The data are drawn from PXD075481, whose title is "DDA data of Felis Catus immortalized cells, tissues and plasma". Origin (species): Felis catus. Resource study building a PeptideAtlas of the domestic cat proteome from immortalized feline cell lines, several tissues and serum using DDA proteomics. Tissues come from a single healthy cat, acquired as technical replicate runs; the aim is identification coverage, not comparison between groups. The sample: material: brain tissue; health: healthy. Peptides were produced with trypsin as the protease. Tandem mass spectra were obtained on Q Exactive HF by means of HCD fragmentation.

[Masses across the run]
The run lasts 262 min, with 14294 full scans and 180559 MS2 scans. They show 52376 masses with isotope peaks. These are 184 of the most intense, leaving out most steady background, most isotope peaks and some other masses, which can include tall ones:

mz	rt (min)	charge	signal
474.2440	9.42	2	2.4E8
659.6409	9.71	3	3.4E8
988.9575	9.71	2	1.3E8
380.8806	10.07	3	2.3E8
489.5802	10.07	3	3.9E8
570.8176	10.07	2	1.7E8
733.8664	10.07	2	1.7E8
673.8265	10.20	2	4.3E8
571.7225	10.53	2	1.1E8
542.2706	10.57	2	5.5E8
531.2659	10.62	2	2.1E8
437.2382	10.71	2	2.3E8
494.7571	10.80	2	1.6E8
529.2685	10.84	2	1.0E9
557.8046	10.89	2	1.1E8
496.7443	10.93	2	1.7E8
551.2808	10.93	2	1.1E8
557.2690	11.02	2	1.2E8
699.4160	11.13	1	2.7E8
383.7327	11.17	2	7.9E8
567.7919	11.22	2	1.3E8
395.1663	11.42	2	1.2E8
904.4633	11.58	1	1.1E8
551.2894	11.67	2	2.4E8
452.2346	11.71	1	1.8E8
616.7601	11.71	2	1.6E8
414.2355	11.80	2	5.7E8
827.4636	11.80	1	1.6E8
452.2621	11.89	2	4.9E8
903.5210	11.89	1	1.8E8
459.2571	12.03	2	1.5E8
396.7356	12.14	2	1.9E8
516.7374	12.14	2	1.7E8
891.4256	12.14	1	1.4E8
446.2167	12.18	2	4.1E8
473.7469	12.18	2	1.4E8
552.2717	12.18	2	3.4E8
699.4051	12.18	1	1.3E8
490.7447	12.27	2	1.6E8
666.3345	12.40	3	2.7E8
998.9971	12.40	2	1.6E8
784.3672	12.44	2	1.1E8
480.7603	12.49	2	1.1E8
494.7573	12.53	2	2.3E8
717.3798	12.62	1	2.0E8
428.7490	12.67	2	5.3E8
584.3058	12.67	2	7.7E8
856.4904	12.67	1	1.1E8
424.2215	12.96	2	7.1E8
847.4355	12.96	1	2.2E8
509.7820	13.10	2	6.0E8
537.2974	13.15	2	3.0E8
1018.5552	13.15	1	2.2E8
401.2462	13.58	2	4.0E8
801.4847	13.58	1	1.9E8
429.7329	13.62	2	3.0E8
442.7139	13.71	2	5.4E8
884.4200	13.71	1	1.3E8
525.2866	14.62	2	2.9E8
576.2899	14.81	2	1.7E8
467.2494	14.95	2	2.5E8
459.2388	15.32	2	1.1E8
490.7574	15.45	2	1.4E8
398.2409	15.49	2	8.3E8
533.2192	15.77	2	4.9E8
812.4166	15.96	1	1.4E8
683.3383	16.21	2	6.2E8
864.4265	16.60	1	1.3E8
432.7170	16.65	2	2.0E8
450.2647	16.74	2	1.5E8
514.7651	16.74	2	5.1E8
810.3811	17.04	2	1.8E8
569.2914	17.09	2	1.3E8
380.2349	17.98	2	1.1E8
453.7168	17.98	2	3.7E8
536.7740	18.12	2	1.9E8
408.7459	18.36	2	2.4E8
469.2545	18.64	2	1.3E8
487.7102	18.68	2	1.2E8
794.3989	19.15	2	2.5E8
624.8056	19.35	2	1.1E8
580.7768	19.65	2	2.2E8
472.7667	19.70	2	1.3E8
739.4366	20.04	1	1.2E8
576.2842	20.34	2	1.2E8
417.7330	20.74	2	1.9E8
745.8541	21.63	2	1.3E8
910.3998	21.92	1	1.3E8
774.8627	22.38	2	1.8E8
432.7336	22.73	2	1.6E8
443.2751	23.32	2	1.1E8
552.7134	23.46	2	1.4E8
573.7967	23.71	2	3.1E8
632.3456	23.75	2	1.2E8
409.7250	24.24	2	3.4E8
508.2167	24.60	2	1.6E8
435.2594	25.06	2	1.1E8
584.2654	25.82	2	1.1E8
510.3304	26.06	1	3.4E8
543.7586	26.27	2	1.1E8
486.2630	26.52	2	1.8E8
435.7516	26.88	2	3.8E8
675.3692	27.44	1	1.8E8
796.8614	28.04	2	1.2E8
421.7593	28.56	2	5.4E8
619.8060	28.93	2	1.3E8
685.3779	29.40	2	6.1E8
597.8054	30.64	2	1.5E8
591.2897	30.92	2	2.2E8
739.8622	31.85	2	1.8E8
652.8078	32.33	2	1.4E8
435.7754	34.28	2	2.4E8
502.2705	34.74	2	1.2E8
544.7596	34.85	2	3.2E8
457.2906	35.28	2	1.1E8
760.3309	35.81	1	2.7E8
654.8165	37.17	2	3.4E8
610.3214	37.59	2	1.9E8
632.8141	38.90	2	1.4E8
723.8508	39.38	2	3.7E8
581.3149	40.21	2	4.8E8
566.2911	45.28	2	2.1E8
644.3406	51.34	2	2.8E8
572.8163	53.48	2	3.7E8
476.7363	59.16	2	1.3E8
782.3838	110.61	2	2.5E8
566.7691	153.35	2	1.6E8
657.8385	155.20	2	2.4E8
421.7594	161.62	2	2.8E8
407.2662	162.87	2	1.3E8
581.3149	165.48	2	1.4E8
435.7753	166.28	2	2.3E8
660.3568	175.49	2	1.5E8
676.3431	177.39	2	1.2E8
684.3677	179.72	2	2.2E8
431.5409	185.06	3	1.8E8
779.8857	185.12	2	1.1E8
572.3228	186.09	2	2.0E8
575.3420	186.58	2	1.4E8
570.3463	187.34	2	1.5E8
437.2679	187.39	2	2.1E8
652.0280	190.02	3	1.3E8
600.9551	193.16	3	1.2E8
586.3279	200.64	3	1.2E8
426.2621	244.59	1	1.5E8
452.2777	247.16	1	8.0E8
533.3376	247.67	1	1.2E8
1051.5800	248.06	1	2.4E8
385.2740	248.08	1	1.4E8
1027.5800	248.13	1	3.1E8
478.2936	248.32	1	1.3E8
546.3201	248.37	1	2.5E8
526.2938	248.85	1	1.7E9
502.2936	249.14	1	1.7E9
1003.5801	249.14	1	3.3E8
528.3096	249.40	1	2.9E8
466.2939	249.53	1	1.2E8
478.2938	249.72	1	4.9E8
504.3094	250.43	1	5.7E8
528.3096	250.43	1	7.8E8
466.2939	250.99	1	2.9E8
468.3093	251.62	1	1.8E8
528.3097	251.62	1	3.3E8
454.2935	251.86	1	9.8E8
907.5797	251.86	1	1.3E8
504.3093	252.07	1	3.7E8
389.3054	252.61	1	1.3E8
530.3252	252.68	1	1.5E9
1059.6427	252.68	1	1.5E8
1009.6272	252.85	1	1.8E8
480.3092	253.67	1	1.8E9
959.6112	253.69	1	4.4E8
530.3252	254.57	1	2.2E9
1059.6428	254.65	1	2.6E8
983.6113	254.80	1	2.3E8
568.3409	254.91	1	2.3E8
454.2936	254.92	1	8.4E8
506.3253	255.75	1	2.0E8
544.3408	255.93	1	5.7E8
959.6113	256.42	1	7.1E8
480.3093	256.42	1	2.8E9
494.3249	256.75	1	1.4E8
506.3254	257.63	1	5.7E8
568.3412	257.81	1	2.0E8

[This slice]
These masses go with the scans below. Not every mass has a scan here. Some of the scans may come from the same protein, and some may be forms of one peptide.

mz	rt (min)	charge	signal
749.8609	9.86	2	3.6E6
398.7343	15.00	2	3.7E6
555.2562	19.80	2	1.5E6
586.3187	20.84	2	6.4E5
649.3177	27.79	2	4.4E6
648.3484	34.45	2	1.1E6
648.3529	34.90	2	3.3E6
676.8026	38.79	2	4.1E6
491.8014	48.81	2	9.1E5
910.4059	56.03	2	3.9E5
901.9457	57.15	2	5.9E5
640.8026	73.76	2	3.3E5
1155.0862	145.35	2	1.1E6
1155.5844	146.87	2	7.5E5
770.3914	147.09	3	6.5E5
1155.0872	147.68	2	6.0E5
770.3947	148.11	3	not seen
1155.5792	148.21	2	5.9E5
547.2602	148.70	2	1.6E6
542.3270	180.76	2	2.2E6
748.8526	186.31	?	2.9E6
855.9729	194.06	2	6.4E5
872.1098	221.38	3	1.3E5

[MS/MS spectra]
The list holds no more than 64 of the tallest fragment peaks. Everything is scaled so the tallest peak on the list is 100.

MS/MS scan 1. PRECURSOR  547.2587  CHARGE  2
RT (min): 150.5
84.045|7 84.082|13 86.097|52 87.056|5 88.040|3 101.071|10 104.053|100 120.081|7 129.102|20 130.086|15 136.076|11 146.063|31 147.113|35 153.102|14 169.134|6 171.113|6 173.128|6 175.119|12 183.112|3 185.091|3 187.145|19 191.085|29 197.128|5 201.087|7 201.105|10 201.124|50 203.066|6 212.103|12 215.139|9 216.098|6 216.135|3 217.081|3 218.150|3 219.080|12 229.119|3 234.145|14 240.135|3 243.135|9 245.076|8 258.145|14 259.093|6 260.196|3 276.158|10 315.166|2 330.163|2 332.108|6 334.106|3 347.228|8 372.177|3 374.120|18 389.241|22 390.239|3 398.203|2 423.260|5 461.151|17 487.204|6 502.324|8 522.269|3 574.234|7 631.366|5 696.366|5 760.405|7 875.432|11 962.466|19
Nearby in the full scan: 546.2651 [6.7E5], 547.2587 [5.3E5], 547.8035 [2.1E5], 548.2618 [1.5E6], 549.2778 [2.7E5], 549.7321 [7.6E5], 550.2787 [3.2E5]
Fragment annotation: 84.05 (immonium E-H2O) | 84.08 (immonium K-NH3) | 86.10 (immonium L/I) | 88.04 (immonium D) | 104.05 (immonium M) | 129.10 (y1-H2O+) | 130.09 (y1-NH3+) | 147.11 (y1+) | 191.09 (a2+) | 203.07 (internal SD) | 215.14 (internal EI-CO) | 217.08 (internal DE-CO) | 219.08 (b2+) | 243.14 (internal EI) | 245.08 (internal DE) | 258.15 (y2-H2O+) | 259.09 (internal EE) | 276.16 (y2+) | 332.11 (internal SDE) | 334.11 (b3+) | 372.18 (internal EEI) | 374.12 (internal DEE) | 389.24 (y3+) | 461.15 (internal SDEE) | 487.20 (internal DEEI) | 502.32 (y4+) | 631.37 (y5+) | 760.41 (y6+) | 875.43 (y7+) | 962.47 (y8+)
Matches:
1. MSDEEILEK - 99%
Source protein: non-specific serine/threonine protein kinase (PAK1, A0ABI8AHK4)

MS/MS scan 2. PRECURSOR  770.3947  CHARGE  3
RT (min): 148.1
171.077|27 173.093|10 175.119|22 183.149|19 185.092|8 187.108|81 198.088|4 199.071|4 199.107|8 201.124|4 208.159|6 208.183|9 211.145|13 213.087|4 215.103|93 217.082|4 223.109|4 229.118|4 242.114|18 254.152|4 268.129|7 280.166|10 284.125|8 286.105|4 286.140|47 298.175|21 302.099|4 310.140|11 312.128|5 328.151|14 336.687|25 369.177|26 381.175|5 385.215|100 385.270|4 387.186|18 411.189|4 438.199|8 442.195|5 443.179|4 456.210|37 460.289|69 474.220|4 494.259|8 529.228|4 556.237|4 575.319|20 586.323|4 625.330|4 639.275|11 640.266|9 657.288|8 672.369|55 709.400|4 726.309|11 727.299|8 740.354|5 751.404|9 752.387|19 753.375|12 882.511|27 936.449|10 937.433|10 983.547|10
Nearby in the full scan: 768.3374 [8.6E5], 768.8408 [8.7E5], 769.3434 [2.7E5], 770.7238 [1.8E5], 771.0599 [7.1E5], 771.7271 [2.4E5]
Fragment annotation: 173.09 (internal AT) | 175.12 (y1+) | 183.15 (internal PI-CO) | 185.09 (internal SP) | 187.11 (a2+) | 199.11 (internal PT) | 201.12 (internal IS) | 211.15 (internal PI) | 213.09 (internal PD) | 215.10 (b2+) | 268.13 (b3-H2O+) | 280.17 (internal SPI-H2O) | 284.13 (internal PDA) | 286.14 (b3+) | 298.18 (internal SPI) | 310.14 (internal PPD) | 328.15 (internal PTE) | 336.69 (y6++) | 369.18 (b4-H2O+) | 381.18 (internal PPDA) | 385.22 (y7++) | 387.19 (b4+) | 442.20 (internal PTEN) | 456.21 (b5-H2O+) | 460.29 (y4+) | 474.22 (b5+) | 494.26 (internal PPDAL) | 556.24 (internal PTENN) | 575.32 (y5+) | 657.29 (internal PTENNT) | 672.37 (y6+) | 751.40 (y7-H2O+) | 753.38 (b8-H2O+) | 882.51 (y8+) | 983.55 (y9+)
Matches:
1. DVATSPISPTENNTIPPDALTR - 99%
Source protein: non-specific serine/threonine protein kinase (PAK1, A0ABI8AHK4)

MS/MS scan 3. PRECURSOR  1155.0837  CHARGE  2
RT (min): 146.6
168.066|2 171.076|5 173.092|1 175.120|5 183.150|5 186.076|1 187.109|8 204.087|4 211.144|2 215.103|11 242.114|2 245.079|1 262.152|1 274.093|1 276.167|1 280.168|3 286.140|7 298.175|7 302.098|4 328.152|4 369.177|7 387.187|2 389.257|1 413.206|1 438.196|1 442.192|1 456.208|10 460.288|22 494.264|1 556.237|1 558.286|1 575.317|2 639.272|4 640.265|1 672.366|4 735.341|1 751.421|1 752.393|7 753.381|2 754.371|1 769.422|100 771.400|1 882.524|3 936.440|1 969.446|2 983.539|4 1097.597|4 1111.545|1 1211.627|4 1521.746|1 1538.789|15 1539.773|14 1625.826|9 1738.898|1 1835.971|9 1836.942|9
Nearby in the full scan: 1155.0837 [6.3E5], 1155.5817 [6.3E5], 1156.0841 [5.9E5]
The same neutral mass as scan 2, in a different charge state, but 2 min earlier. Shared peaks include that scan's b2+, b3+, b4+, y1+, y4+, y5+, y6+ and y9+.
Fragment annotation: 173.09 (internal AT) | 175.12 (y1+) | 183.15 (internal PI-CO) | 187.11 (a2+) | 211.14 (internal PI) | 215.10 (b2+) | 276.17 (y2+) | 280.17 (internal SPI-H2O) | 286.14 (b3+) | 298.18 (internal SPI) | 328.15 (internal PTE) | 369.18 (b4-H2O+) | 387.19 (b4+) | 389.26 (y3+) | 442.19 (internal PTEN) | 456.21 (b5-H2O+) | 460.29 (y4+) | 494.26 (internal PPDAL) | 556.24 (internal PTENN) | 558.29 (y5-NH3+) | 575.32 (y5+) | 672.37 (y6+) | 751.42 (y7-H2O+) | 752.39 (y7-NH3+) | 753.38 (b8-H2O+) | 769.42 (y7+) | 771.40 (b8+) | 983.54 (y9+) | 1097.60 (y10+) | 1211.63 (y11+) | 1521.75 (y14-NH3+) | 1538.79 (y14+) | 1625.83 (y15+) | 1738.90 (y16+) | 1835.97 (y17+)
Matches:
1. DVATSPISPTENNTIPPDALTR - 99%
Source protein: non-specific serine/threonine protein kinase (PAK1, A0ABI8AHK4)

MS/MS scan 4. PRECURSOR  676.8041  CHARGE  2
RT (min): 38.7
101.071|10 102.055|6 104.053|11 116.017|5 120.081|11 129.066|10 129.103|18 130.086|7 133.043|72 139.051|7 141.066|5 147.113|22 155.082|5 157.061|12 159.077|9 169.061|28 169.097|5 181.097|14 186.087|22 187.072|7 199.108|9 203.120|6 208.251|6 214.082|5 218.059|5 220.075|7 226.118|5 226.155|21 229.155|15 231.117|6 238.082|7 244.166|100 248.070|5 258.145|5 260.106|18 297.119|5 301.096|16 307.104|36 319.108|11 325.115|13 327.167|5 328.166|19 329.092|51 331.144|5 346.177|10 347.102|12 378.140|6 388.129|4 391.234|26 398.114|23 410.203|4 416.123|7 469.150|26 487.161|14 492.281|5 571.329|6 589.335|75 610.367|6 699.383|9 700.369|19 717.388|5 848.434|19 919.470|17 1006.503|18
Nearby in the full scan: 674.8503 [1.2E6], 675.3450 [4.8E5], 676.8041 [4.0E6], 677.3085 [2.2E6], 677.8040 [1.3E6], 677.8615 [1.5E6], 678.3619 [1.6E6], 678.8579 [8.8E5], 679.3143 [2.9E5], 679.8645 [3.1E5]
Fragment annotation: 101.07 (immonium Q) | 102.06 (a1+) | 104.05 (immonium M) | 120.08 (immonium F) | 129.10 (y1-H2O+) | 130.09 (y1-NH3+) | 133.04 (immonium C(cam)) | 147.11 (y1+) | 159.08 (a2+) | 169.06 (b2-H2O+) | 181.10 (internal PT-H2O) | 187.07 (b2+) | 199.11 (internal PT) | 218.06 (internal GC(+57.02)) | 220.08 (internal C(+57.02)S-CO) | 226.12 (internal QP) | 226.16 (y2-H2O+) | 244.17 (y2+) | 248.07 (internal C(+57.02)S) | 260.11 (internal MQ) | 319.11 (a3+) | 327.17 (internal QPT) | 328.17 (internal PTF-H2O) | 329.09 (b3-H2O+) | 331.14 (internal AMQ) | 346.18 (internal PTF) | 347.10 (b3+) | 391.23 (y3+) | 416.12 (b4-H2O+) | 487.16 (b5-H2O+) | 492.28 (y4+) | 571.33 (y5-H2O+) | 589.34 (y5+) | 699.38 (y6-H2O+) | 700.37 (y6-NH3+) | 717.39 (y6+) | 848.43 (y7+) | 919.47 (y8+) | 1006.50 (y9+)
Matches:
1. EGC(+57.02)SAMQPTFPK - 99%
Source protein: Armadillo repeat-containing domain-containing protein (LYPLA2, A0ABI7XYJ4)

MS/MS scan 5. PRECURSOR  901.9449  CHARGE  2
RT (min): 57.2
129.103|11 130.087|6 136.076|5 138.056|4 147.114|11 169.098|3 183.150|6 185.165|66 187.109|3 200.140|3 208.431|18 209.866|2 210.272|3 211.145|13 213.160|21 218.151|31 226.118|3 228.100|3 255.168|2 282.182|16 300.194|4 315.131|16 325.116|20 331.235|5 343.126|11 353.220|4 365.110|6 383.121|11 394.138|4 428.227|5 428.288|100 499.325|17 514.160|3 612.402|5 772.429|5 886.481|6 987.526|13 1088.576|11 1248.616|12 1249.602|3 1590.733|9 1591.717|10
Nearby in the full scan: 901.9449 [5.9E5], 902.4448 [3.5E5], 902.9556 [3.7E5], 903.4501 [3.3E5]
Fragment annotation: no assignments
Matches: no peptide assigned

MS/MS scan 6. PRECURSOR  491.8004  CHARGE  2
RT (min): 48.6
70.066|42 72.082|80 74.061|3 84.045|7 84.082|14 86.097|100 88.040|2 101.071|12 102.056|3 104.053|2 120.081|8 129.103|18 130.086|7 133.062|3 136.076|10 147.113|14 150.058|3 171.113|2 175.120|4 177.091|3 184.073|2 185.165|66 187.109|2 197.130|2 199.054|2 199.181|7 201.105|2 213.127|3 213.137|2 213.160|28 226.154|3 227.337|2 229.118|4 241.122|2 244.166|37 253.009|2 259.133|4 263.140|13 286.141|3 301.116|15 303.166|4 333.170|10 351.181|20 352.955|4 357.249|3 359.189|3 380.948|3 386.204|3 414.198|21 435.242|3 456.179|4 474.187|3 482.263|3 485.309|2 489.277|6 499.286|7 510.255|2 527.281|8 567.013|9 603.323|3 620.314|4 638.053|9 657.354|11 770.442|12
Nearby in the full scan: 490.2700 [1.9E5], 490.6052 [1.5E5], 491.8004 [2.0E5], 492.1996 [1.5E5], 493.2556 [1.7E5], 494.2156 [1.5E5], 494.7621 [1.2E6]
Fragment annotation: 70.07 (immonium P) | 72.08 (immonium V) | 84.05 (immonium Q-NH3) | 84.08 (immonium K-NH3) | 86.10 (immonium L/I) | 88.04 (immonium D) | 101.07 (immonium Q) | 129.10 (y1-H2O+) | 130.09 (y1-NH3+) | 147.11 (y1+) | 171.11 (internal LG) | 185.17 (a2+) | 213.16 (b2+) | 226.15 (y2-H2O+) | 244.17 (y2+) | 286.14 (internal LGD) | 301.12 (internal GDQ) | 357.25 (y3+) | 414.20 (internal LGDQ) | 485.31 (y4+) | 657.35 (y6+) | 770.44 (y7+)
Matches:
1. VLLGDQIPK - 99%
Source protein: Proteasome subunit beta (PSMB6, A0ABI7ZXE7)

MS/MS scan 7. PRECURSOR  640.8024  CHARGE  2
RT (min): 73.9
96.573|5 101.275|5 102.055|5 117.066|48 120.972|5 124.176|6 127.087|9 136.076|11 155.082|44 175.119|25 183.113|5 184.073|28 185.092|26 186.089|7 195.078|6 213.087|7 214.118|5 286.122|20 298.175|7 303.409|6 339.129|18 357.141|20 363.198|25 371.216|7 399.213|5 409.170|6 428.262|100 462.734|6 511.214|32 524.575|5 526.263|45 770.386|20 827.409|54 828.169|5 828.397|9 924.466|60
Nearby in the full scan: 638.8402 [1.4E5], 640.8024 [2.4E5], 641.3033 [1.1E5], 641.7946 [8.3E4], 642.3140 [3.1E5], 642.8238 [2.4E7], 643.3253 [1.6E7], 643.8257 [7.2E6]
Fragment annotation: 127.09 (internal PG-CO) | 136.08 (immonium Y) | 155.08 (internal PG) | 175.12 (y1+) | 185.09 (a2+) | 195.08 (b2-H2O+) | 213.09 (b2+) | 286.12 (internal PGM) | 339.13 (b4-H2O+) | 357.14 (b4+) | 363.20 (y3+) | 462.73 (y8++) | 511.21 (b6+) | 526.26 (y4+) | 770.39 (y6+) | 827.41 (y7+) | 924.47 (y8+)
Matches:
1. (-17.03)-QTGSPGMIYSTR - 99%
Source protein: NADP-dependent oxidoreductase domain-containing protein (KCNAB2, A0ABI8ABZ6)

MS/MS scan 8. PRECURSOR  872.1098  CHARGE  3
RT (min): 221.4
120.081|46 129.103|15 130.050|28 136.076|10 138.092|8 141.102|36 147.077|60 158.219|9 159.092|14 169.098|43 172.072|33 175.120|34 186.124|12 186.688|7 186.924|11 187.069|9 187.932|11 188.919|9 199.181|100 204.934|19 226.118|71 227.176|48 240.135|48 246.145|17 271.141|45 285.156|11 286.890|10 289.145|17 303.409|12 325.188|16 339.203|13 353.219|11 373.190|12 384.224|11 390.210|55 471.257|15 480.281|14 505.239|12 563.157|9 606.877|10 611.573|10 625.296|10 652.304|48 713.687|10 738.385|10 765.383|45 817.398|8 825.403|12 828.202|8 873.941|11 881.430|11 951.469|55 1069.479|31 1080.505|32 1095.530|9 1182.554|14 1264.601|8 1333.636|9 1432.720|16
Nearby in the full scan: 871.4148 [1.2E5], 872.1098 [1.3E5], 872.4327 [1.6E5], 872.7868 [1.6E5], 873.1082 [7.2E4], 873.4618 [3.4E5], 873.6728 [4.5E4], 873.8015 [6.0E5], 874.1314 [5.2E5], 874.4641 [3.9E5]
Fragment annotation: 120.08 (immonium F) | 159.09 (immonium W) | 175.12 (y1+) | 240.14 (internal PAA) | 353.22 (internal LPAA) | 373.19 (y3-NH3+) | 390.21 (y3+) | 505.24 (y4+) | 625.30 (b6+) | 652.30 (y5+) | 738.39 (b7+) | 765.38 (y6+) | 825.40 (b8+) | 951.47 (y7+) | 1069.48 (b10+) | 1080.51 (y8+) | 1182.55 (b11+) | 1432.72 (y12+)
Matches:
1. GTHTLDLSDELPAALEWIFDSQR - 99%
Source protein: Galectin-3-binding protein (LGALS3BP, A0ABI7Y9R3)

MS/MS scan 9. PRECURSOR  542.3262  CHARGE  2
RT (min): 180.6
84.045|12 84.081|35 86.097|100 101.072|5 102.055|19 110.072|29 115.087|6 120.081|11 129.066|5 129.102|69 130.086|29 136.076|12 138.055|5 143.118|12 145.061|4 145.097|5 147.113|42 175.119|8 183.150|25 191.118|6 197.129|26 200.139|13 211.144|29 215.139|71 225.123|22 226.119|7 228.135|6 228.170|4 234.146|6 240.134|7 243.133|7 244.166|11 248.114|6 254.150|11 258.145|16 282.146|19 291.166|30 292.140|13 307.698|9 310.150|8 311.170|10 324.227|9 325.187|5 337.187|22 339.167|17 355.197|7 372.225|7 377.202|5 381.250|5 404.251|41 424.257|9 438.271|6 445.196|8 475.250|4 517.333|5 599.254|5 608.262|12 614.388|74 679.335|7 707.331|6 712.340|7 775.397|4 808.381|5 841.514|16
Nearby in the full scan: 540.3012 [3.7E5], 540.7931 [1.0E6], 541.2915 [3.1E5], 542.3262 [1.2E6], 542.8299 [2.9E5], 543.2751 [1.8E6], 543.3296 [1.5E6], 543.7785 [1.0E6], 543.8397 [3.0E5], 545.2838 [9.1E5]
Fragment annotation: 84.05 (immonium E-H2O) | 84.08 (immonium K-NH3) | 86.10 (immonium L/I) | 102.06 (a1+) | 129.10 (y1-H2O+) | 130.09 (y1-NH3+) | 145.06 (internal GS) | 147.11 (y1+) | 183.15 (internal IP-CO) | 211.14 (internal IP) | 215.14 (a2+) | 225.12 (b2-H2O+) | 228.14 (internal LGG) | 234.15 (y2+) | 240.13 (internal IGS-H2O) | 243.13 (b2+) | 258.15 (internal IGS) | 282.15 (b3-H2O+) | 291.17 (y3+) | 307.70 (y6++) | 324.23 (internal IPI) | 325.19 (internal GGIP) | 339.17 (b4-H2O+) | 381.25 (internal GIPI) | 404.25 (y4+) | 517.33 (y5+) | 614.39 (y6+) | 841.51 (y9+)
Matches:
1. ELGGIPIIGSK - 99%
Source protein: Armadillo repeat-containing domain-containing protein (LYPLA2, A0ABI7XYJ4)

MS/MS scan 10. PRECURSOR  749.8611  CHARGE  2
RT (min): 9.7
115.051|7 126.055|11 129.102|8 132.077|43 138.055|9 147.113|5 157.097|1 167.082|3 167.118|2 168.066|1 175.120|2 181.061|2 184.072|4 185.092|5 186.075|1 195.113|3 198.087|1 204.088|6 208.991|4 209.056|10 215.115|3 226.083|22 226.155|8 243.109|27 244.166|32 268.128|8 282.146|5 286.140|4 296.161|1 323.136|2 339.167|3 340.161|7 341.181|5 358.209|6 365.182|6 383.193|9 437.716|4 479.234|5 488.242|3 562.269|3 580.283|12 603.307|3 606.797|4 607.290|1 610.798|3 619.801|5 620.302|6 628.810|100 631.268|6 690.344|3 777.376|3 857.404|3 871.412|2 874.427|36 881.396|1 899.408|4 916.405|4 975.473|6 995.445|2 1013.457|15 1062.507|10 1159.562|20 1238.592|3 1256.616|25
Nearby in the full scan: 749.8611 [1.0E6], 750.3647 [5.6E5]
Fragment annotation: 129.10 (y1-H2O+) | 147.11 (y1+) | 157.10 (internal PS-CO) | 167.08 (internal PS-H2O) | 167.12 (internal PP-CO) | 185.09 (internal PS) | 195.11 (internal PP) | 215.12 (a2+) | 226.08 (b2-NH3+) | 226.16 (y2-H2O+) | 243.11 (b2+) | 244.17 (y2+) | 268.13 (internal PST-H2O) | 282.15 (internal PPS) | 286.14 (internal PST) | 323.14 (b3-NH3+) | 340.16 (b3+) | 341.18 (y3-NH3+) | 358.21 (y3+) | 383.19 (internal PPST) | 437.72 (y9++) | 479.23 (y10-H2O++) | 488.24 (y10++) | 580.28 (y12++) | 603.31 (y6+) | 619.80 (y13-H2O++) | 620.30 (y13-NH3++) | 628.81 (y13++) | 690.34 (y7+) | 777.38 (y8+) | 857.40 (y9-NH3+) | 874.43 (y9+) | 975.47 (y10+) | 1062.51 (y11+) | 1159.56 (y12+) | 1238.59 (y13-H2O+) | 1256.62 (y13+)
Matches:
1. NQPPSTPSSSSANPK - 99%
Source protein: Membrane insertase YidC/Oxa/ALB C-terminal domain-containing protein (OXA1L, A0ABI7XJ16)

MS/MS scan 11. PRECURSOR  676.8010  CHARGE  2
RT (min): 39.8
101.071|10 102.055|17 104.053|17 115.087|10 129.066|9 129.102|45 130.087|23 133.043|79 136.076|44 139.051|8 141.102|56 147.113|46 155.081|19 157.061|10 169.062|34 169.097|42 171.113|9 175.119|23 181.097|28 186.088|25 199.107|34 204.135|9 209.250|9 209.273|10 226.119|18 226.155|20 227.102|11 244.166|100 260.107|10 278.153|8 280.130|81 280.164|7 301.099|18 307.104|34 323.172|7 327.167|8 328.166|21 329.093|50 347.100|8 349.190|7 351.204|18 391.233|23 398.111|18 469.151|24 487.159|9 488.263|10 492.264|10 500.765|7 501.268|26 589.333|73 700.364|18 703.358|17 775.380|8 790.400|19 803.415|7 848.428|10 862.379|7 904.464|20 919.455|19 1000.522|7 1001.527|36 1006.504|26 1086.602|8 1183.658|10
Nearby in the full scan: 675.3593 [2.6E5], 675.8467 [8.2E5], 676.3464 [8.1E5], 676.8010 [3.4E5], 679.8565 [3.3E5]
The same precursor as scan 4. Shared peaks include that scan's b3+, y1+, y2+, y3+, y5+, y7+, y8+ and y9+.
Fragment annotation: 101.07 (immonium Q) | 102.06 (a1+) | 104.05 (immonium M) | 129.10 (y1-H2O+) | 130.09 (y1-NH3+) | 133.04 (immonium C(cam)) | 147.11 (y1+) | 169.06 (b2-H2O+) | 226.16 (y2-H2O+) | 244.17 (y2+) | 327.17 (internal QPT) | 329.09 (b3-H2O+) | 347.10 (b3+) | 391.23 (y3+) | 487.16 (b5-H2O+) | 589.33 (y5+) | 700.36 (y6-NH3+) | 848.43 (y7+) | 919.46 (y8+) | 1006.50 (y9+)
Matches:
1. EGC(+57.02)SAMQPTFPK - 99%
Source protein: Armadillo repeat-containing domain-containing protein (LYPLA2, A0ABI7XYJ4)

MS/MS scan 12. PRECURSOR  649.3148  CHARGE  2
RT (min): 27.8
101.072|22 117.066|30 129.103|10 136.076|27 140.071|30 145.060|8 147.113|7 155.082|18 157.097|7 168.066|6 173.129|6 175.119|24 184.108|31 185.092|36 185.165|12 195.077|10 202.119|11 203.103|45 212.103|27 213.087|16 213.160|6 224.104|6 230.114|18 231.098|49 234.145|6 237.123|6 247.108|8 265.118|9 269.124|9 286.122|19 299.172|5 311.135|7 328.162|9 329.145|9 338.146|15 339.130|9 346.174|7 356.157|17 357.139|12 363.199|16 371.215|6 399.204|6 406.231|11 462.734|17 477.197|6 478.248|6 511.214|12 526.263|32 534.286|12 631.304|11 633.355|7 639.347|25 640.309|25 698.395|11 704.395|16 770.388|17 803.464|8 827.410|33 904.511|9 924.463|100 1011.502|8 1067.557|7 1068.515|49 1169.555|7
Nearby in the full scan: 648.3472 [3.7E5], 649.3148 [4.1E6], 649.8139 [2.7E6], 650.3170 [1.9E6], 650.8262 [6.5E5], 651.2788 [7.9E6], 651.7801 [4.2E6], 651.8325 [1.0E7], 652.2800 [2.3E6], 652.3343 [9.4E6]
Relative to scan 7, the neutral mass is about 17.02 Da heavier. Shared peaks include scan 7's y1+, y3+, y4+, y6+, y7+, y8+ and y8++. Moved by the same mass: that scan's b2+ to 230.11.
Fragment annotation: 101.07 (a1+) | 117.07 (internal GS-CO) | 136.08 (immonium Y) | 145.06 (internal GS) | 155.08 (internal PG) | 157.10 (internal SP-CO) | 175.12 (y1+) | 185.09 (internal SP) | 202.12 (a2+) | 212.10 (b2-H2O+) | 213.09 (b2-NH3+) | 230.11 (b2+) | 269.12 (b3-H2O+) | 286.12 (internal PGM) | 346.17 (y3-NH3+) | 356.16 (b4-H2O+) | 357.14 (b4-NH3+) | 363.20 (y3+) | 399.20 (internal PGMI) | 462.73 (y8++) | 511.21 (b6-NH3+) | 526.26 (y4+) | 639.35 (y5+) | 640.31 (precursor-H2O++) | 770.39 (y6+) | 827.41 (y7+) | 924.46 (y8+) | 1011.50 (y9+) | 1068.52 (y10+) | 1169.56 (y11+)
Matches:
1. QTGSPGMIYSTR - 99%
Source protein: NADP-dependent oxidoreductase domain-containing protein (KCNAB2, A0ABI8ABZ6)
Further peaks fit a co-eluting peptide: TEYTVAVQTASK/2 at m/z 649.33, with 147.11 (y1+) | 231.10 (b2+) | 234.15 (y2+) | 406.23 (y4+) | 534.29 (y5+) | 633.36 (y6+) | 704.40 (y7+) | 803.46 (y8+) | 904.51 (y9+)

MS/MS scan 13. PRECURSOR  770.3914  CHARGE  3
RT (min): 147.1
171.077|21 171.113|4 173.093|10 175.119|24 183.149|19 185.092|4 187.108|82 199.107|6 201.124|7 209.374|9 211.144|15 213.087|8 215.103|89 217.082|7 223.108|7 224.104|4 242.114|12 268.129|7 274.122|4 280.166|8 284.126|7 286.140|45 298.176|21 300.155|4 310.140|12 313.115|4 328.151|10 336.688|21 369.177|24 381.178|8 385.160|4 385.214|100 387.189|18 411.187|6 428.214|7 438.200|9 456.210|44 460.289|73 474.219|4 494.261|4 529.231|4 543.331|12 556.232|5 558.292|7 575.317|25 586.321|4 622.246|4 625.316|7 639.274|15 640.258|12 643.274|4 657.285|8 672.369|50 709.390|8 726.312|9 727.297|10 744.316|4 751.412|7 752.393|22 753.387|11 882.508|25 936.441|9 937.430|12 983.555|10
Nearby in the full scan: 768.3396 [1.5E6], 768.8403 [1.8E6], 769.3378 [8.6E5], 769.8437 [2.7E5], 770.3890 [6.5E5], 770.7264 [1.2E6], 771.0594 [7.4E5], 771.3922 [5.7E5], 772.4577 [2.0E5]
Same neutral mass as scan 3, in a different charge state. Recurring here: that scan's b2+, b3+, b4+, y1+, y4+, y5+, y6+ and y9+.
Fragment annotation: 171.11 (internal VA) | 173.09 (internal AT) | 175.12 (y1+) | 183.15 (internal PI-CO) | 185.09 (internal SP) | 187.11 (a2+) | 199.11 (internal PT) | 201.12 (internal IS) | 211.14 (internal PI) | 213.09 (internal PD) | 215.10 (b2+) | 268.13 (b3-H2O+) | 280.17 (internal SPI-H2O) | 284.13 (internal PDA) | 286.14 (b3+) | 298.18 (internal SPI) | 300.16 (internal DAL) | 310.14 (internal PPD) | 328.15 (internal PTE) | 336.69 (y6++) | 369.18 (b4-H2O+) | 381.18 (internal PPDA) | 385.21 (y7++) | 387.19 (b4+) | 456.21 (b5-H2O+) | 460.29 (y4+) | 474.22 (b5+) | 494.26 (internal PPDAL) | 558.29 (y5-NH3+) | 575.32 (y5+) | 657.29 (internal PTENNT) | 672.37 (y6+) | 751.41 (y7-H2O+) | 752.39 (y7-NH3+) | 882.51 (y8+) | 983.56 (y9+)
Matches:
1. DVATSPISPTENNTIPPDALTR - 99%
Source protein: non-specific serine/threonine protein kinase (PAK1, A0ABI8AHK4)

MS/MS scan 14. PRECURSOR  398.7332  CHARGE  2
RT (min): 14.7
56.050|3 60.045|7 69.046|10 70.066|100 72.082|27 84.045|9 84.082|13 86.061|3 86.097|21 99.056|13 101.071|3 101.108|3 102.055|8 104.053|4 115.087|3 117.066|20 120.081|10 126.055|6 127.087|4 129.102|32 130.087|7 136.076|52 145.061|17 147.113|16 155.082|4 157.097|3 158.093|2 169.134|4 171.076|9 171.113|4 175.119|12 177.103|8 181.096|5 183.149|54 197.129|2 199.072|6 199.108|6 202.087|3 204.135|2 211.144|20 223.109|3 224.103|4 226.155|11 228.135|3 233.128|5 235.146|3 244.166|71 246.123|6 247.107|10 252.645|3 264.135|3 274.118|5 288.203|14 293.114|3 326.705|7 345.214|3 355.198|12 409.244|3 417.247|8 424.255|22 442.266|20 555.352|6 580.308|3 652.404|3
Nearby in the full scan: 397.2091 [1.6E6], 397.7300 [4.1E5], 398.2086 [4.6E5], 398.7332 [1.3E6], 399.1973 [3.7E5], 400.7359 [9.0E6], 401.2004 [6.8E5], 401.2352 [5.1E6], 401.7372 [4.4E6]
Fragment annotation: 60.05 (immonium S) | 70.07 (immonium P) | 84.08 (immonium K-NH3) | 86.10 (immonium L/I) | 101.11 (immonium K) | 117.07 (a2+) | 129.10 (y1-H2O+) | 130.09 (y1-NH3+) | 145.06 (b2+) | 147.11 (y1+) | 171.11 (internal PT-CO) | 181.10 (internal PT-H2O) | 183.15 (internal PL-CO) | 199.11 (internal PT) | 211.14 (internal PL) | 224.10 (b3-H2O+) | 226.16 (y2-H2O+) | 244.17 (y2+) | 326.71 (y6++) | 345.21 (y3+) | 355.20 (b4+) | 409.24 (internal PLPT) | 424.26 (y4-H2O+) | 442.27 (y4+) | 555.35 (y5+) | 652.40 (y6+)
Matches:
1. GSPLPTPK - 99%
Source protein: Protein kinase domain-containing protein (BRSK2, A0ABI7W6Z2)

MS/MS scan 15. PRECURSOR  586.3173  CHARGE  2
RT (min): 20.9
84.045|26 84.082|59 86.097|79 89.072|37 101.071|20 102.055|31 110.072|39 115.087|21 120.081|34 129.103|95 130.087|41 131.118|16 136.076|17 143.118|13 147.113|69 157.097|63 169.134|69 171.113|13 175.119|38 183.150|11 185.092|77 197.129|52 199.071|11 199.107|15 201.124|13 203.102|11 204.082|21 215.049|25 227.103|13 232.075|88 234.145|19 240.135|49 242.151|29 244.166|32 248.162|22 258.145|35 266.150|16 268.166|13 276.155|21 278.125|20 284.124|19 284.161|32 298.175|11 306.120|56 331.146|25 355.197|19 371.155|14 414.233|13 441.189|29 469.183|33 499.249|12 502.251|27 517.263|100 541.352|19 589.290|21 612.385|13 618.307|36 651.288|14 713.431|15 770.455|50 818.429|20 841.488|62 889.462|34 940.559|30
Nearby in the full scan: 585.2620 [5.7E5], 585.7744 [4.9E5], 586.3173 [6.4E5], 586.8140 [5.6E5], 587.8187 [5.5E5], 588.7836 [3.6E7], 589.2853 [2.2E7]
Fragment annotation: 175.12 (y1+) | 204.08 (a2+) | 232.08 (b2+) | 331.15 (b3+) | 441.19 (b5-H2O+) | 541.35 (y5+) | 612.39 (y6+) | 713.43 (y7+) | 770.46 (y8+) | 841.49 (y9+) | 940.56 (y10+)
Matches:
1. AC(+57.02)VAGTAPAVVR - 99%
Source protein: Fibronectin type-III domain-containing protein (HCFC1, A0ABI7VWJ8)

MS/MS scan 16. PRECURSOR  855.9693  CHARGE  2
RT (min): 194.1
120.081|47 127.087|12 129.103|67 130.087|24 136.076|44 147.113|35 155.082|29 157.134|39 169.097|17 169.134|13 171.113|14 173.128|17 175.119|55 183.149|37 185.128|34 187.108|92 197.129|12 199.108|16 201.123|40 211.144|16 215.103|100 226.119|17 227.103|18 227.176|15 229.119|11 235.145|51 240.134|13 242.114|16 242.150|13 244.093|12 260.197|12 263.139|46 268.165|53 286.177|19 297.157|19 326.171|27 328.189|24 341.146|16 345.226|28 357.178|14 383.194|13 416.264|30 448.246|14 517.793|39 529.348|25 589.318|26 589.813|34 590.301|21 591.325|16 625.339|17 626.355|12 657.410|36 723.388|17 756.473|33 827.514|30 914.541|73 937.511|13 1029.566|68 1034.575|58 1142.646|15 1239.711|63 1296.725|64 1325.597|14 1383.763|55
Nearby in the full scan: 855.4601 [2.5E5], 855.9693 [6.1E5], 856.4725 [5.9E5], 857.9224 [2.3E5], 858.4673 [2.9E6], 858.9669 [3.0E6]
Fragment annotation: 127.09 (internal GP-CO) | 155.08 (internal GP) | 157.13 (internal LA-CO) | 171.11 (internal AV) | 173.13 (internal LS-CO) | 175.12 (y1+) | 183.15 (internal PL-CO) | 185.13 (internal LA) | 187.11 (a2+) | 201.12 (internal LS) | 211.14 (internal PL) | 215.10 (b2+) | 229.12 (internal LD) | 242.11 (internal SGP) | 242.15 (internal QL) | 268.17 (internal GPL) | 326.17 (internal PLD) | 328.19 (b3+) | 345.23 (y3+) | 383.19 (internal GPLD) | 416.26 (y4+) | 529.35 (y5+) | 657.41 (y6+) | 756.47 (y7+) | 827.51 (y8+) | 914.54 (y9+) | 1029.57 (y10+) | 1142.65 (y11+) | 1239.71 (y12+) | 1296.73 (y13+) | 1383.76 (y14+)
Matches:
1. DVLSGPLDSAVQLAGLR - 99%
Source protein: Armadillo repeat-containing domain-containing protein (LYPLA2, A0ABI7XYJ4)

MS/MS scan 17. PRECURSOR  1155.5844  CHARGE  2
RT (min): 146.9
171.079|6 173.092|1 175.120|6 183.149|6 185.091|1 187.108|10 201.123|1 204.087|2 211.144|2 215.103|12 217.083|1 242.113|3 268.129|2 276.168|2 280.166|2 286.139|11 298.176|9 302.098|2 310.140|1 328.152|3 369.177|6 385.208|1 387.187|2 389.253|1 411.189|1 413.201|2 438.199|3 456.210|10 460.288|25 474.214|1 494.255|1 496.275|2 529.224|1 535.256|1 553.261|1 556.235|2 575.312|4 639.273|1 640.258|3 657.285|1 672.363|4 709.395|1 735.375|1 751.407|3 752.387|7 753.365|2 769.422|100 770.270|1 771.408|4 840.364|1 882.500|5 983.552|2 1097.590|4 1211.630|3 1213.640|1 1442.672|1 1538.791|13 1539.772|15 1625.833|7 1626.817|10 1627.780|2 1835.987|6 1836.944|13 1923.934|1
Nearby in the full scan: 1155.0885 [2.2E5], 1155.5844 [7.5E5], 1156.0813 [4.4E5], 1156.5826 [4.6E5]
Fragment annotation: 173.09 (internal AT) | 175.12 (y1+) | 183.15 (internal PI-CO) | 185.09 (internal SP) | 187.11 (a2+) | 201.12 (internal IS) | 211.14 (internal PI) | 215.10 (b2+) | 268.13 (b3-H2O+) | 276.17 (y2+) | 280.17 (internal SPI-H2O) | 286.14 (b3+) | 298.18 (internal SPI) | 310.14 (internal PPD) | 328.15 (internal PTE) | 369.18 (b4-H2O+) | 385.21 (internal SPIS) | 387.19 (b4+) | 389.25 (y3+) | 456.21 (b5-H2O+) | 460.29 (y4+) | 474.21 (b5+) | 496.28 (internal PISPT) | 553.26 (b6-H2O+) | 575.31 (y5+) | 672.36 (y6+) | 751.41 (y7-H2O+) | 752.39 (y7-NH3+) | 753.37 (b8-H2O+) | 769.42 (y7+) | 882.50 (y8+) | 983.55 (y9+) | 1097.59 (y10+) | 1539.77 (y14+) | 1626.82 (y15+) | 1836.94 (y17+) | 1923.93 (y18+)
Matches:
1. DVATSPISPTEN(+0.98)NTIPPDALTR - 45%
2. DVATSPISPTENNTIPPDALTR with an M+1 precursor - 30%
The 1 Da shift has two readings: isotope or deamidation.
Source protein: non-specific serine/threonine protein kinase (PAK1, A0ABI8AHK4), if the peptide is right

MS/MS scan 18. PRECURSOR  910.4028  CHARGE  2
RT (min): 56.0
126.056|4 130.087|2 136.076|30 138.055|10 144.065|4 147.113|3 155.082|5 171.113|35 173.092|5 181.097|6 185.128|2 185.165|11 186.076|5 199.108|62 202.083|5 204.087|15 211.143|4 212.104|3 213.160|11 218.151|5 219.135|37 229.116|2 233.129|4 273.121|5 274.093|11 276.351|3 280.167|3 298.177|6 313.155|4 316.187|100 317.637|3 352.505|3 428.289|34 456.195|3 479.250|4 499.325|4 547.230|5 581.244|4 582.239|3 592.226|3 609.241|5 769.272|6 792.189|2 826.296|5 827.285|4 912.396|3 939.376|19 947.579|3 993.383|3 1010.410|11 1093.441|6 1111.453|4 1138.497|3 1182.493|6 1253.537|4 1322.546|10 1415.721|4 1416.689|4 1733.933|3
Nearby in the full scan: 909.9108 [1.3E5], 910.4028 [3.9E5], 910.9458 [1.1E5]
Fragment annotation: no assignments
Matches: no confident match

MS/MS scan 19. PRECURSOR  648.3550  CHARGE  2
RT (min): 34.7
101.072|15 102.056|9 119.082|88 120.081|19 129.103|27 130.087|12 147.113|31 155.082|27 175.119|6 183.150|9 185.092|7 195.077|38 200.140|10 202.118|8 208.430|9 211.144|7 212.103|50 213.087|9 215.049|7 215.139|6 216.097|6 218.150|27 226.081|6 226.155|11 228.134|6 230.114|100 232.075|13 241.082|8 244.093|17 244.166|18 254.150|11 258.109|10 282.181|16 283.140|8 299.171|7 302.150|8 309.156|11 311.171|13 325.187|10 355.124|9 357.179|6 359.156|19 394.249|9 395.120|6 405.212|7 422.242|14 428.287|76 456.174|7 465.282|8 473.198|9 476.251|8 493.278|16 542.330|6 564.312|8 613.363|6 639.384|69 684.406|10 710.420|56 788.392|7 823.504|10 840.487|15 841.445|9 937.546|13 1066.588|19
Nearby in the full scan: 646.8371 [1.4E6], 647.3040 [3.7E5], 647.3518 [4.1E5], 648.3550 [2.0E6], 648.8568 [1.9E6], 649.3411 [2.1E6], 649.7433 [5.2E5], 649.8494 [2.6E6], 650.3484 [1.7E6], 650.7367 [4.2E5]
Fragment annotation: 101.07 (immonium Q) | 102.06 (immonium E) | 129.10 (y1-H2O+) | 130.09 (y1-NH3+) | 147.11 (y1+) | 183.15 (internal PL-CO) | 200.14 (y2-H2O+) | 202.12 (a2+) | 211.14 (internal PL) | 212.10 (b2-H2O+) | 213.09 (b2-NH3+) | 216.10 (internal EN-CO) | 218.15 (y2+) | 226.08 (internal EN-H2O) | 228.13 (internal NI) | 230.11 (b2+) | 244.09 (internal EN) | 258.11 (internal QE) | 282.18 (internal IAP) | 283.14 (internal APN) | 299.17 (internal NIA) | 309.16 (internal PNP) | 325.19 (internal NPL) | 357.18 (internal ENI) | 359.16 (b3+) | 422.24 (internal PNPL) | 428.29 (y4+) | 456.17 (b4-NH3+) | 473.20 (b4+) | 493.28 (internal PNPLA) | 542.33 (y5+) | 639.38 (y6+) | 710.42 (y7+) | 823.50 (y8+) | 937.55 (y9+) | 1066.59 (y10+)
Matches:
1. TQENIAPNPLAK - 99%
Source protein: Organic solute carrier partner 1 (OSCP1, A0ABI7YXZ9)

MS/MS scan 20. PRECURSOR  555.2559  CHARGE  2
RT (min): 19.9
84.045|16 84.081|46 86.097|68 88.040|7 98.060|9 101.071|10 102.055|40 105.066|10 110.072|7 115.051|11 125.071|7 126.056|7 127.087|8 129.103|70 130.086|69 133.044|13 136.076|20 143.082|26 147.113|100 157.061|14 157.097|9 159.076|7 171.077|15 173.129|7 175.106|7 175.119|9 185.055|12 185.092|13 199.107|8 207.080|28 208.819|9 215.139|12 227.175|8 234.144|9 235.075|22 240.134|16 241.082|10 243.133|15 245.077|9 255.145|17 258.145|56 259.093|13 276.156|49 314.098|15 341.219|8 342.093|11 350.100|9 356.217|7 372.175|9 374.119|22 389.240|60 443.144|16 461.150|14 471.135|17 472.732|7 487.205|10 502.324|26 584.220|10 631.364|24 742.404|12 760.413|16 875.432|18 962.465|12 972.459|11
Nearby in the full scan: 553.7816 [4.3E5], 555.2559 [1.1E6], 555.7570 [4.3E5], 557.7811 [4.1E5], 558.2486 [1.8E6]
Compared with scan 1, this peptide measures about 15.99 Da heavier. Recurring here: that scan's y1+, y2+, y3+, y4+, y5+, y6+, y7+ and y8+. Shifted by that mass: scan 1's b2+ to 235.08, b3+ to 350.10.
Fragment annotation: 84.05 (immonium E-H2O) | 84.08 (immonium K-NH3) | 86.10 (immonium L/I) | 88.04 (immonium D) | 102.06 (immonium E) | 129.10 (y1-H2O+) | 130.09 (y1-NH3+) | 147.11 (y1+) | 171.08 (b2-CH4SO+) | 207.08 (a2+) | 215.14 (internal EI-CO) | 227.18 (internal IL) | 235.08 (b2+) | 241.08 (internal EE-H2O) | 243.13 (internal EI) | 245.08 (internal DE) | 258.15 (y2-H2O+) | 259.09 (internal EE) | 276.16 (y2+) | 350.10 (b3+) | 356.22 (internal EIL) | 372.18 (internal EEI) | 374.12 (internal DEE) | 389.24 (y3+) | 461.15 (internal SDEE) | 472.73 (y8-H2O++) | 487.21 (internal DEEI) | 502.32 (y4+) | 631.36 (y5+) | 742.40 (y6-H2O+) | 760.41 (y6+) | 875.43 (y7+) | 962.47 (y8+)
Matches:
1. M(+15.99)SDEEILEK - 99%
Source protein: non-specific serine/threonine protein kinase (PAK1, A0ABI8AHK4)

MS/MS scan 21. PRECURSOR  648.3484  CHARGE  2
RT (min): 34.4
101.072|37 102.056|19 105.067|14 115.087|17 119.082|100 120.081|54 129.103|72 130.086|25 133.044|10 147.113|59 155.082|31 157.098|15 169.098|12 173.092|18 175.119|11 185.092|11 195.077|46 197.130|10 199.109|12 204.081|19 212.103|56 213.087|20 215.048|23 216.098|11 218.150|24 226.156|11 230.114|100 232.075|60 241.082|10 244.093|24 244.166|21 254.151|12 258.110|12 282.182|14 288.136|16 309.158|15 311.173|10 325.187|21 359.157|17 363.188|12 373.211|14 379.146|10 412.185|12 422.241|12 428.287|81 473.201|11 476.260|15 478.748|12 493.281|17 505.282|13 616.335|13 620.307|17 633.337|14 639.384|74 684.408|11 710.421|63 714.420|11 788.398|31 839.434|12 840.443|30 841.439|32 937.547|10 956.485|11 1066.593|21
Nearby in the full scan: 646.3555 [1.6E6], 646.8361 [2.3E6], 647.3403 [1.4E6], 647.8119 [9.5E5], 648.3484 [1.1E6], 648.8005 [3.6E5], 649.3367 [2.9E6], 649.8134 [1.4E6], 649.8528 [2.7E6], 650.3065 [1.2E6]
Same precursor as scan 19 and at about the same time. The peaks in common include scan 19's b4+, y1+, y2+, y4+, y6+, y7+, y9+ and y10+.
Fragment annotation: 101.07 (immonium Q) | 102.06 (immonium E) | 129.10 (y1-H2O+) | 130.09 (y1-NH3+) | 147.11 (y1+) | 212.10 (b2-H2O+) | 213.09 (b2-NH3+) | 218.15 (y2+) | 230.11 (b2+) | 282.18 (internal IAP) | 309.16 (internal PNP) | 325.19 (internal NPL) | 359.16 (b3+) | 422.24 (internal PNPL) | 428.29 (y4+) | 473.20 (b4+) | 493.28 (internal PNPLA) | 639.38 (y6+) | 710.42 (y7+) | 937.55 (y9+) | 1066.59 (y10+)
Matches:
1. TQENIAPNPLAK - 99%
Source protein: Organic solute carrier partner 1 (OSCP1, A0ABI7YXZ9)

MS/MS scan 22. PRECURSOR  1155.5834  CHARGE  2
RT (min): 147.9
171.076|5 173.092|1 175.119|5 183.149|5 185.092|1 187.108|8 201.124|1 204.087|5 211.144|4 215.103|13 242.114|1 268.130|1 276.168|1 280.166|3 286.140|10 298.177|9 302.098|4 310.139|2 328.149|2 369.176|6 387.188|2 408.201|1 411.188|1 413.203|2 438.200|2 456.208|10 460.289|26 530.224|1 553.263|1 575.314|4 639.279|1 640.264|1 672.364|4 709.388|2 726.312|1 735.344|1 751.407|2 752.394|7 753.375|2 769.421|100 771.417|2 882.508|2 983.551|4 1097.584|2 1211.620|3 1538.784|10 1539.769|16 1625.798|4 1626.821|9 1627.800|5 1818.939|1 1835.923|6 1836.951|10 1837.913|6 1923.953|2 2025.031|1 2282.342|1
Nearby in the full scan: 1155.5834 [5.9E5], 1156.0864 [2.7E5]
Relative to scan 2, this peptide measures about 0.99 Da heavier. The peaks in common include scan 2's b3+, b4+, y1+, y4+, y5+, y6+, y8+ and y9+.
Fragment annotation: 173.09 (internal AT) | 175.12 (y1+) | 183.15 (internal PI-CO) | 185.09 (internal SP) | 187.11 (a2+) | 201.12 (internal IS) | 211.14 (internal PI) | 215.10 (b2+) | 268.13 (b3-H2O+) | 276.17 (y2+) | 280.17 (internal SPI-H2O) | 286.14 (b3+) | 298.18 (internal SPI) | 310.14 (internal PPD) | 328.15 (internal PTE) | 369.18 (b4-H2O+) | 387.19 (b4+) | 456.21 (b5-H2O+) | 460.29 (y4+) | 553.26 (b6-H2O+) | 575.31 (y5+) | 672.36 (y6+) | 751.41 (y7-H2O+) | 752.39 (y7-NH3+) | 753.38 (b8-H2O+) | 769.42 (y7+) | 882.51 (y8+) | 983.55 (y9+) | 1097.58 (y10+) | 1539.77 (y14+) | 1626.82 (y15+) | 1818.94 (y17-H2O+) | 1836.95 (y17+) | 1923.95 (y18+) | 2025.03 (y19+)
Matches:
1. DVATSPISPTEN(+0.98)NTIPPDALTR - 55%
2. DVATSPISPTENNTIPPDALTR with an M+1 precursor - 15%
3. DVATSPISPTENN(+0.98)TIPPDALTR - 10%
Source protein: non-specific serine/threonine protein kinase (PAK1, A0ABI8AHK4), if the peptide is right

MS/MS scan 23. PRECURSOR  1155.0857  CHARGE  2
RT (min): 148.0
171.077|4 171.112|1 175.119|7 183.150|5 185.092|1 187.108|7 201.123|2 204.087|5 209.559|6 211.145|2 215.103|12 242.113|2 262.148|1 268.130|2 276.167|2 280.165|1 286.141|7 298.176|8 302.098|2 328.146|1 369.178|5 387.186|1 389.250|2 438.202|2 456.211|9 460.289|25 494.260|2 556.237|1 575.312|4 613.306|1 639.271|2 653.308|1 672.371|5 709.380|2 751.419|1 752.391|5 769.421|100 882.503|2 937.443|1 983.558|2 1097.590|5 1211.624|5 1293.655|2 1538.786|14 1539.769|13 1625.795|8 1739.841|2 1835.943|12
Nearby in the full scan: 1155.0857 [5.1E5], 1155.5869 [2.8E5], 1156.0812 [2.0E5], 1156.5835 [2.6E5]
The same precursor as scan 3. The peaks in common include that scan's y6+, y7+, y9+, y10+, y11+, y14+, y15+ and y17+.
Fragment annotation: 171.11 (internal VA) | 175.12 (y1+) | 183.15 (internal PI-CO) | 185.09 (internal SP) | 187.11 (a2+) | 201.12 (internal IS) | 211.15 (internal PI) | 215.10 (b2+) | 268.13 (b3-H2O+) | 276.17 (y2+) | 280.17 (internal SPI-H2O) | 286.14 (b3+) | 298.18 (internal SPI) | 369.18 (b4-H2O+) | 387.19 (b4+) | 389.25 (y3+) | 456.21 (b5-H2O+) | 460.29 (y4+) | 494.26 (internal PPDAL) | 556.24 (internal PTENN) | 575.31 (y5+) | 672.37 (y6+) | 751.42 (y7-H2O+) | 752.39 (y7-NH3+) | 769.42 (y7+) | 882.50 (y8+) | 983.56 (y9+) | 1097.59 (y10+) | 1211.62 (y11+) | 1538.79 (y14+) | 1625.80 (y15+) | 1835.94 (y17+)
Matches:
1. DVATSPISPTENNTIPPDALTR - 99%
Source protein: non-specific serine/threonine protein kinase (PAK1, A0ABI8AHK4)

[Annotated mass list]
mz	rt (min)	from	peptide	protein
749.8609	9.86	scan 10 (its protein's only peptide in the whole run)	NQPPSTPSSSSANPK	OXA1L (rests on one peptide)
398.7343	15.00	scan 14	GSPLPTPK	BRSK2
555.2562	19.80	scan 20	M(+15.99)SDEEILEK	PAK1
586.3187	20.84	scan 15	AC(+57.02)VAGTAPAVVR	HCFC1
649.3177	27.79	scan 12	QTGSPGMIYSTR	KCNAB2
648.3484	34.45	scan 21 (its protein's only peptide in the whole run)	TQENIAPNPLAK	OSCP1 (rests on one peptide)
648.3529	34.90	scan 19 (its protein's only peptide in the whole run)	TQENIAPNPLAK	OSCP1 (rests on one peptide)
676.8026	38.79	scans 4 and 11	EGC(+57.02)SAMQPTFPK	LYPLA2
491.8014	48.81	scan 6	VLLGDQIPK	PSMB6
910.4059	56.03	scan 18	unknown	-
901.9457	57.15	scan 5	unknown	-
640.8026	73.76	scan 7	(-17.03)-QTGSPGMIYSTR	KCNAB2
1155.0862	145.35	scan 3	DVATSPISPTENNTIPPDALTR	PAK1
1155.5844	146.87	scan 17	DVATSPISPTEN(+0.98)NTIPPDALTR (only a guess)	PAK1, if the peptide is right
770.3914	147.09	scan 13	DVATSPISPTENNTIPPDALTR	PAK1
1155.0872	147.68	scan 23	DVATSPISPTENNTIPPDALTR	PAK1
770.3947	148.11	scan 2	DVATSPISPTENNTIPPDALTR	PAK1
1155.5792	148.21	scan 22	DVATSPISPTEN(+0.98)NTIPPDALTR (uncertain)	PAK1, if the peptide is right
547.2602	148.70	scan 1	MSDEEILEK	PAK1
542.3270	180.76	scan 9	ELGGIPIIGSK	LYPLA2
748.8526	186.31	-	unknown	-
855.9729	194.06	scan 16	DVLSGPLDSAVQLAGLR	LYPLA2
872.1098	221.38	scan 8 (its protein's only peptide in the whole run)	GTHTLDLSDELPAALEWIFDSQR	LGALS3BP (rests on one peptide)

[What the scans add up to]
- Scans 1, 2, 3, 13, 20 and 23: 2 peptides of non-specific serine/threonine protein kinase (PAK1, A0ABI8AHK4). These scans cover residues 215-236 and 247-255 of its 544 residues. Scans 17 and 22 may belong here too.
- Scans 4, 9, 11 and 16: 3 peptides of Armadillo repeat-containing domain-containing protein (LYPLA2, A0ABI7XYJ4). These scans cover residues 164-174, 213-229 and 322-333 of its 370 residues.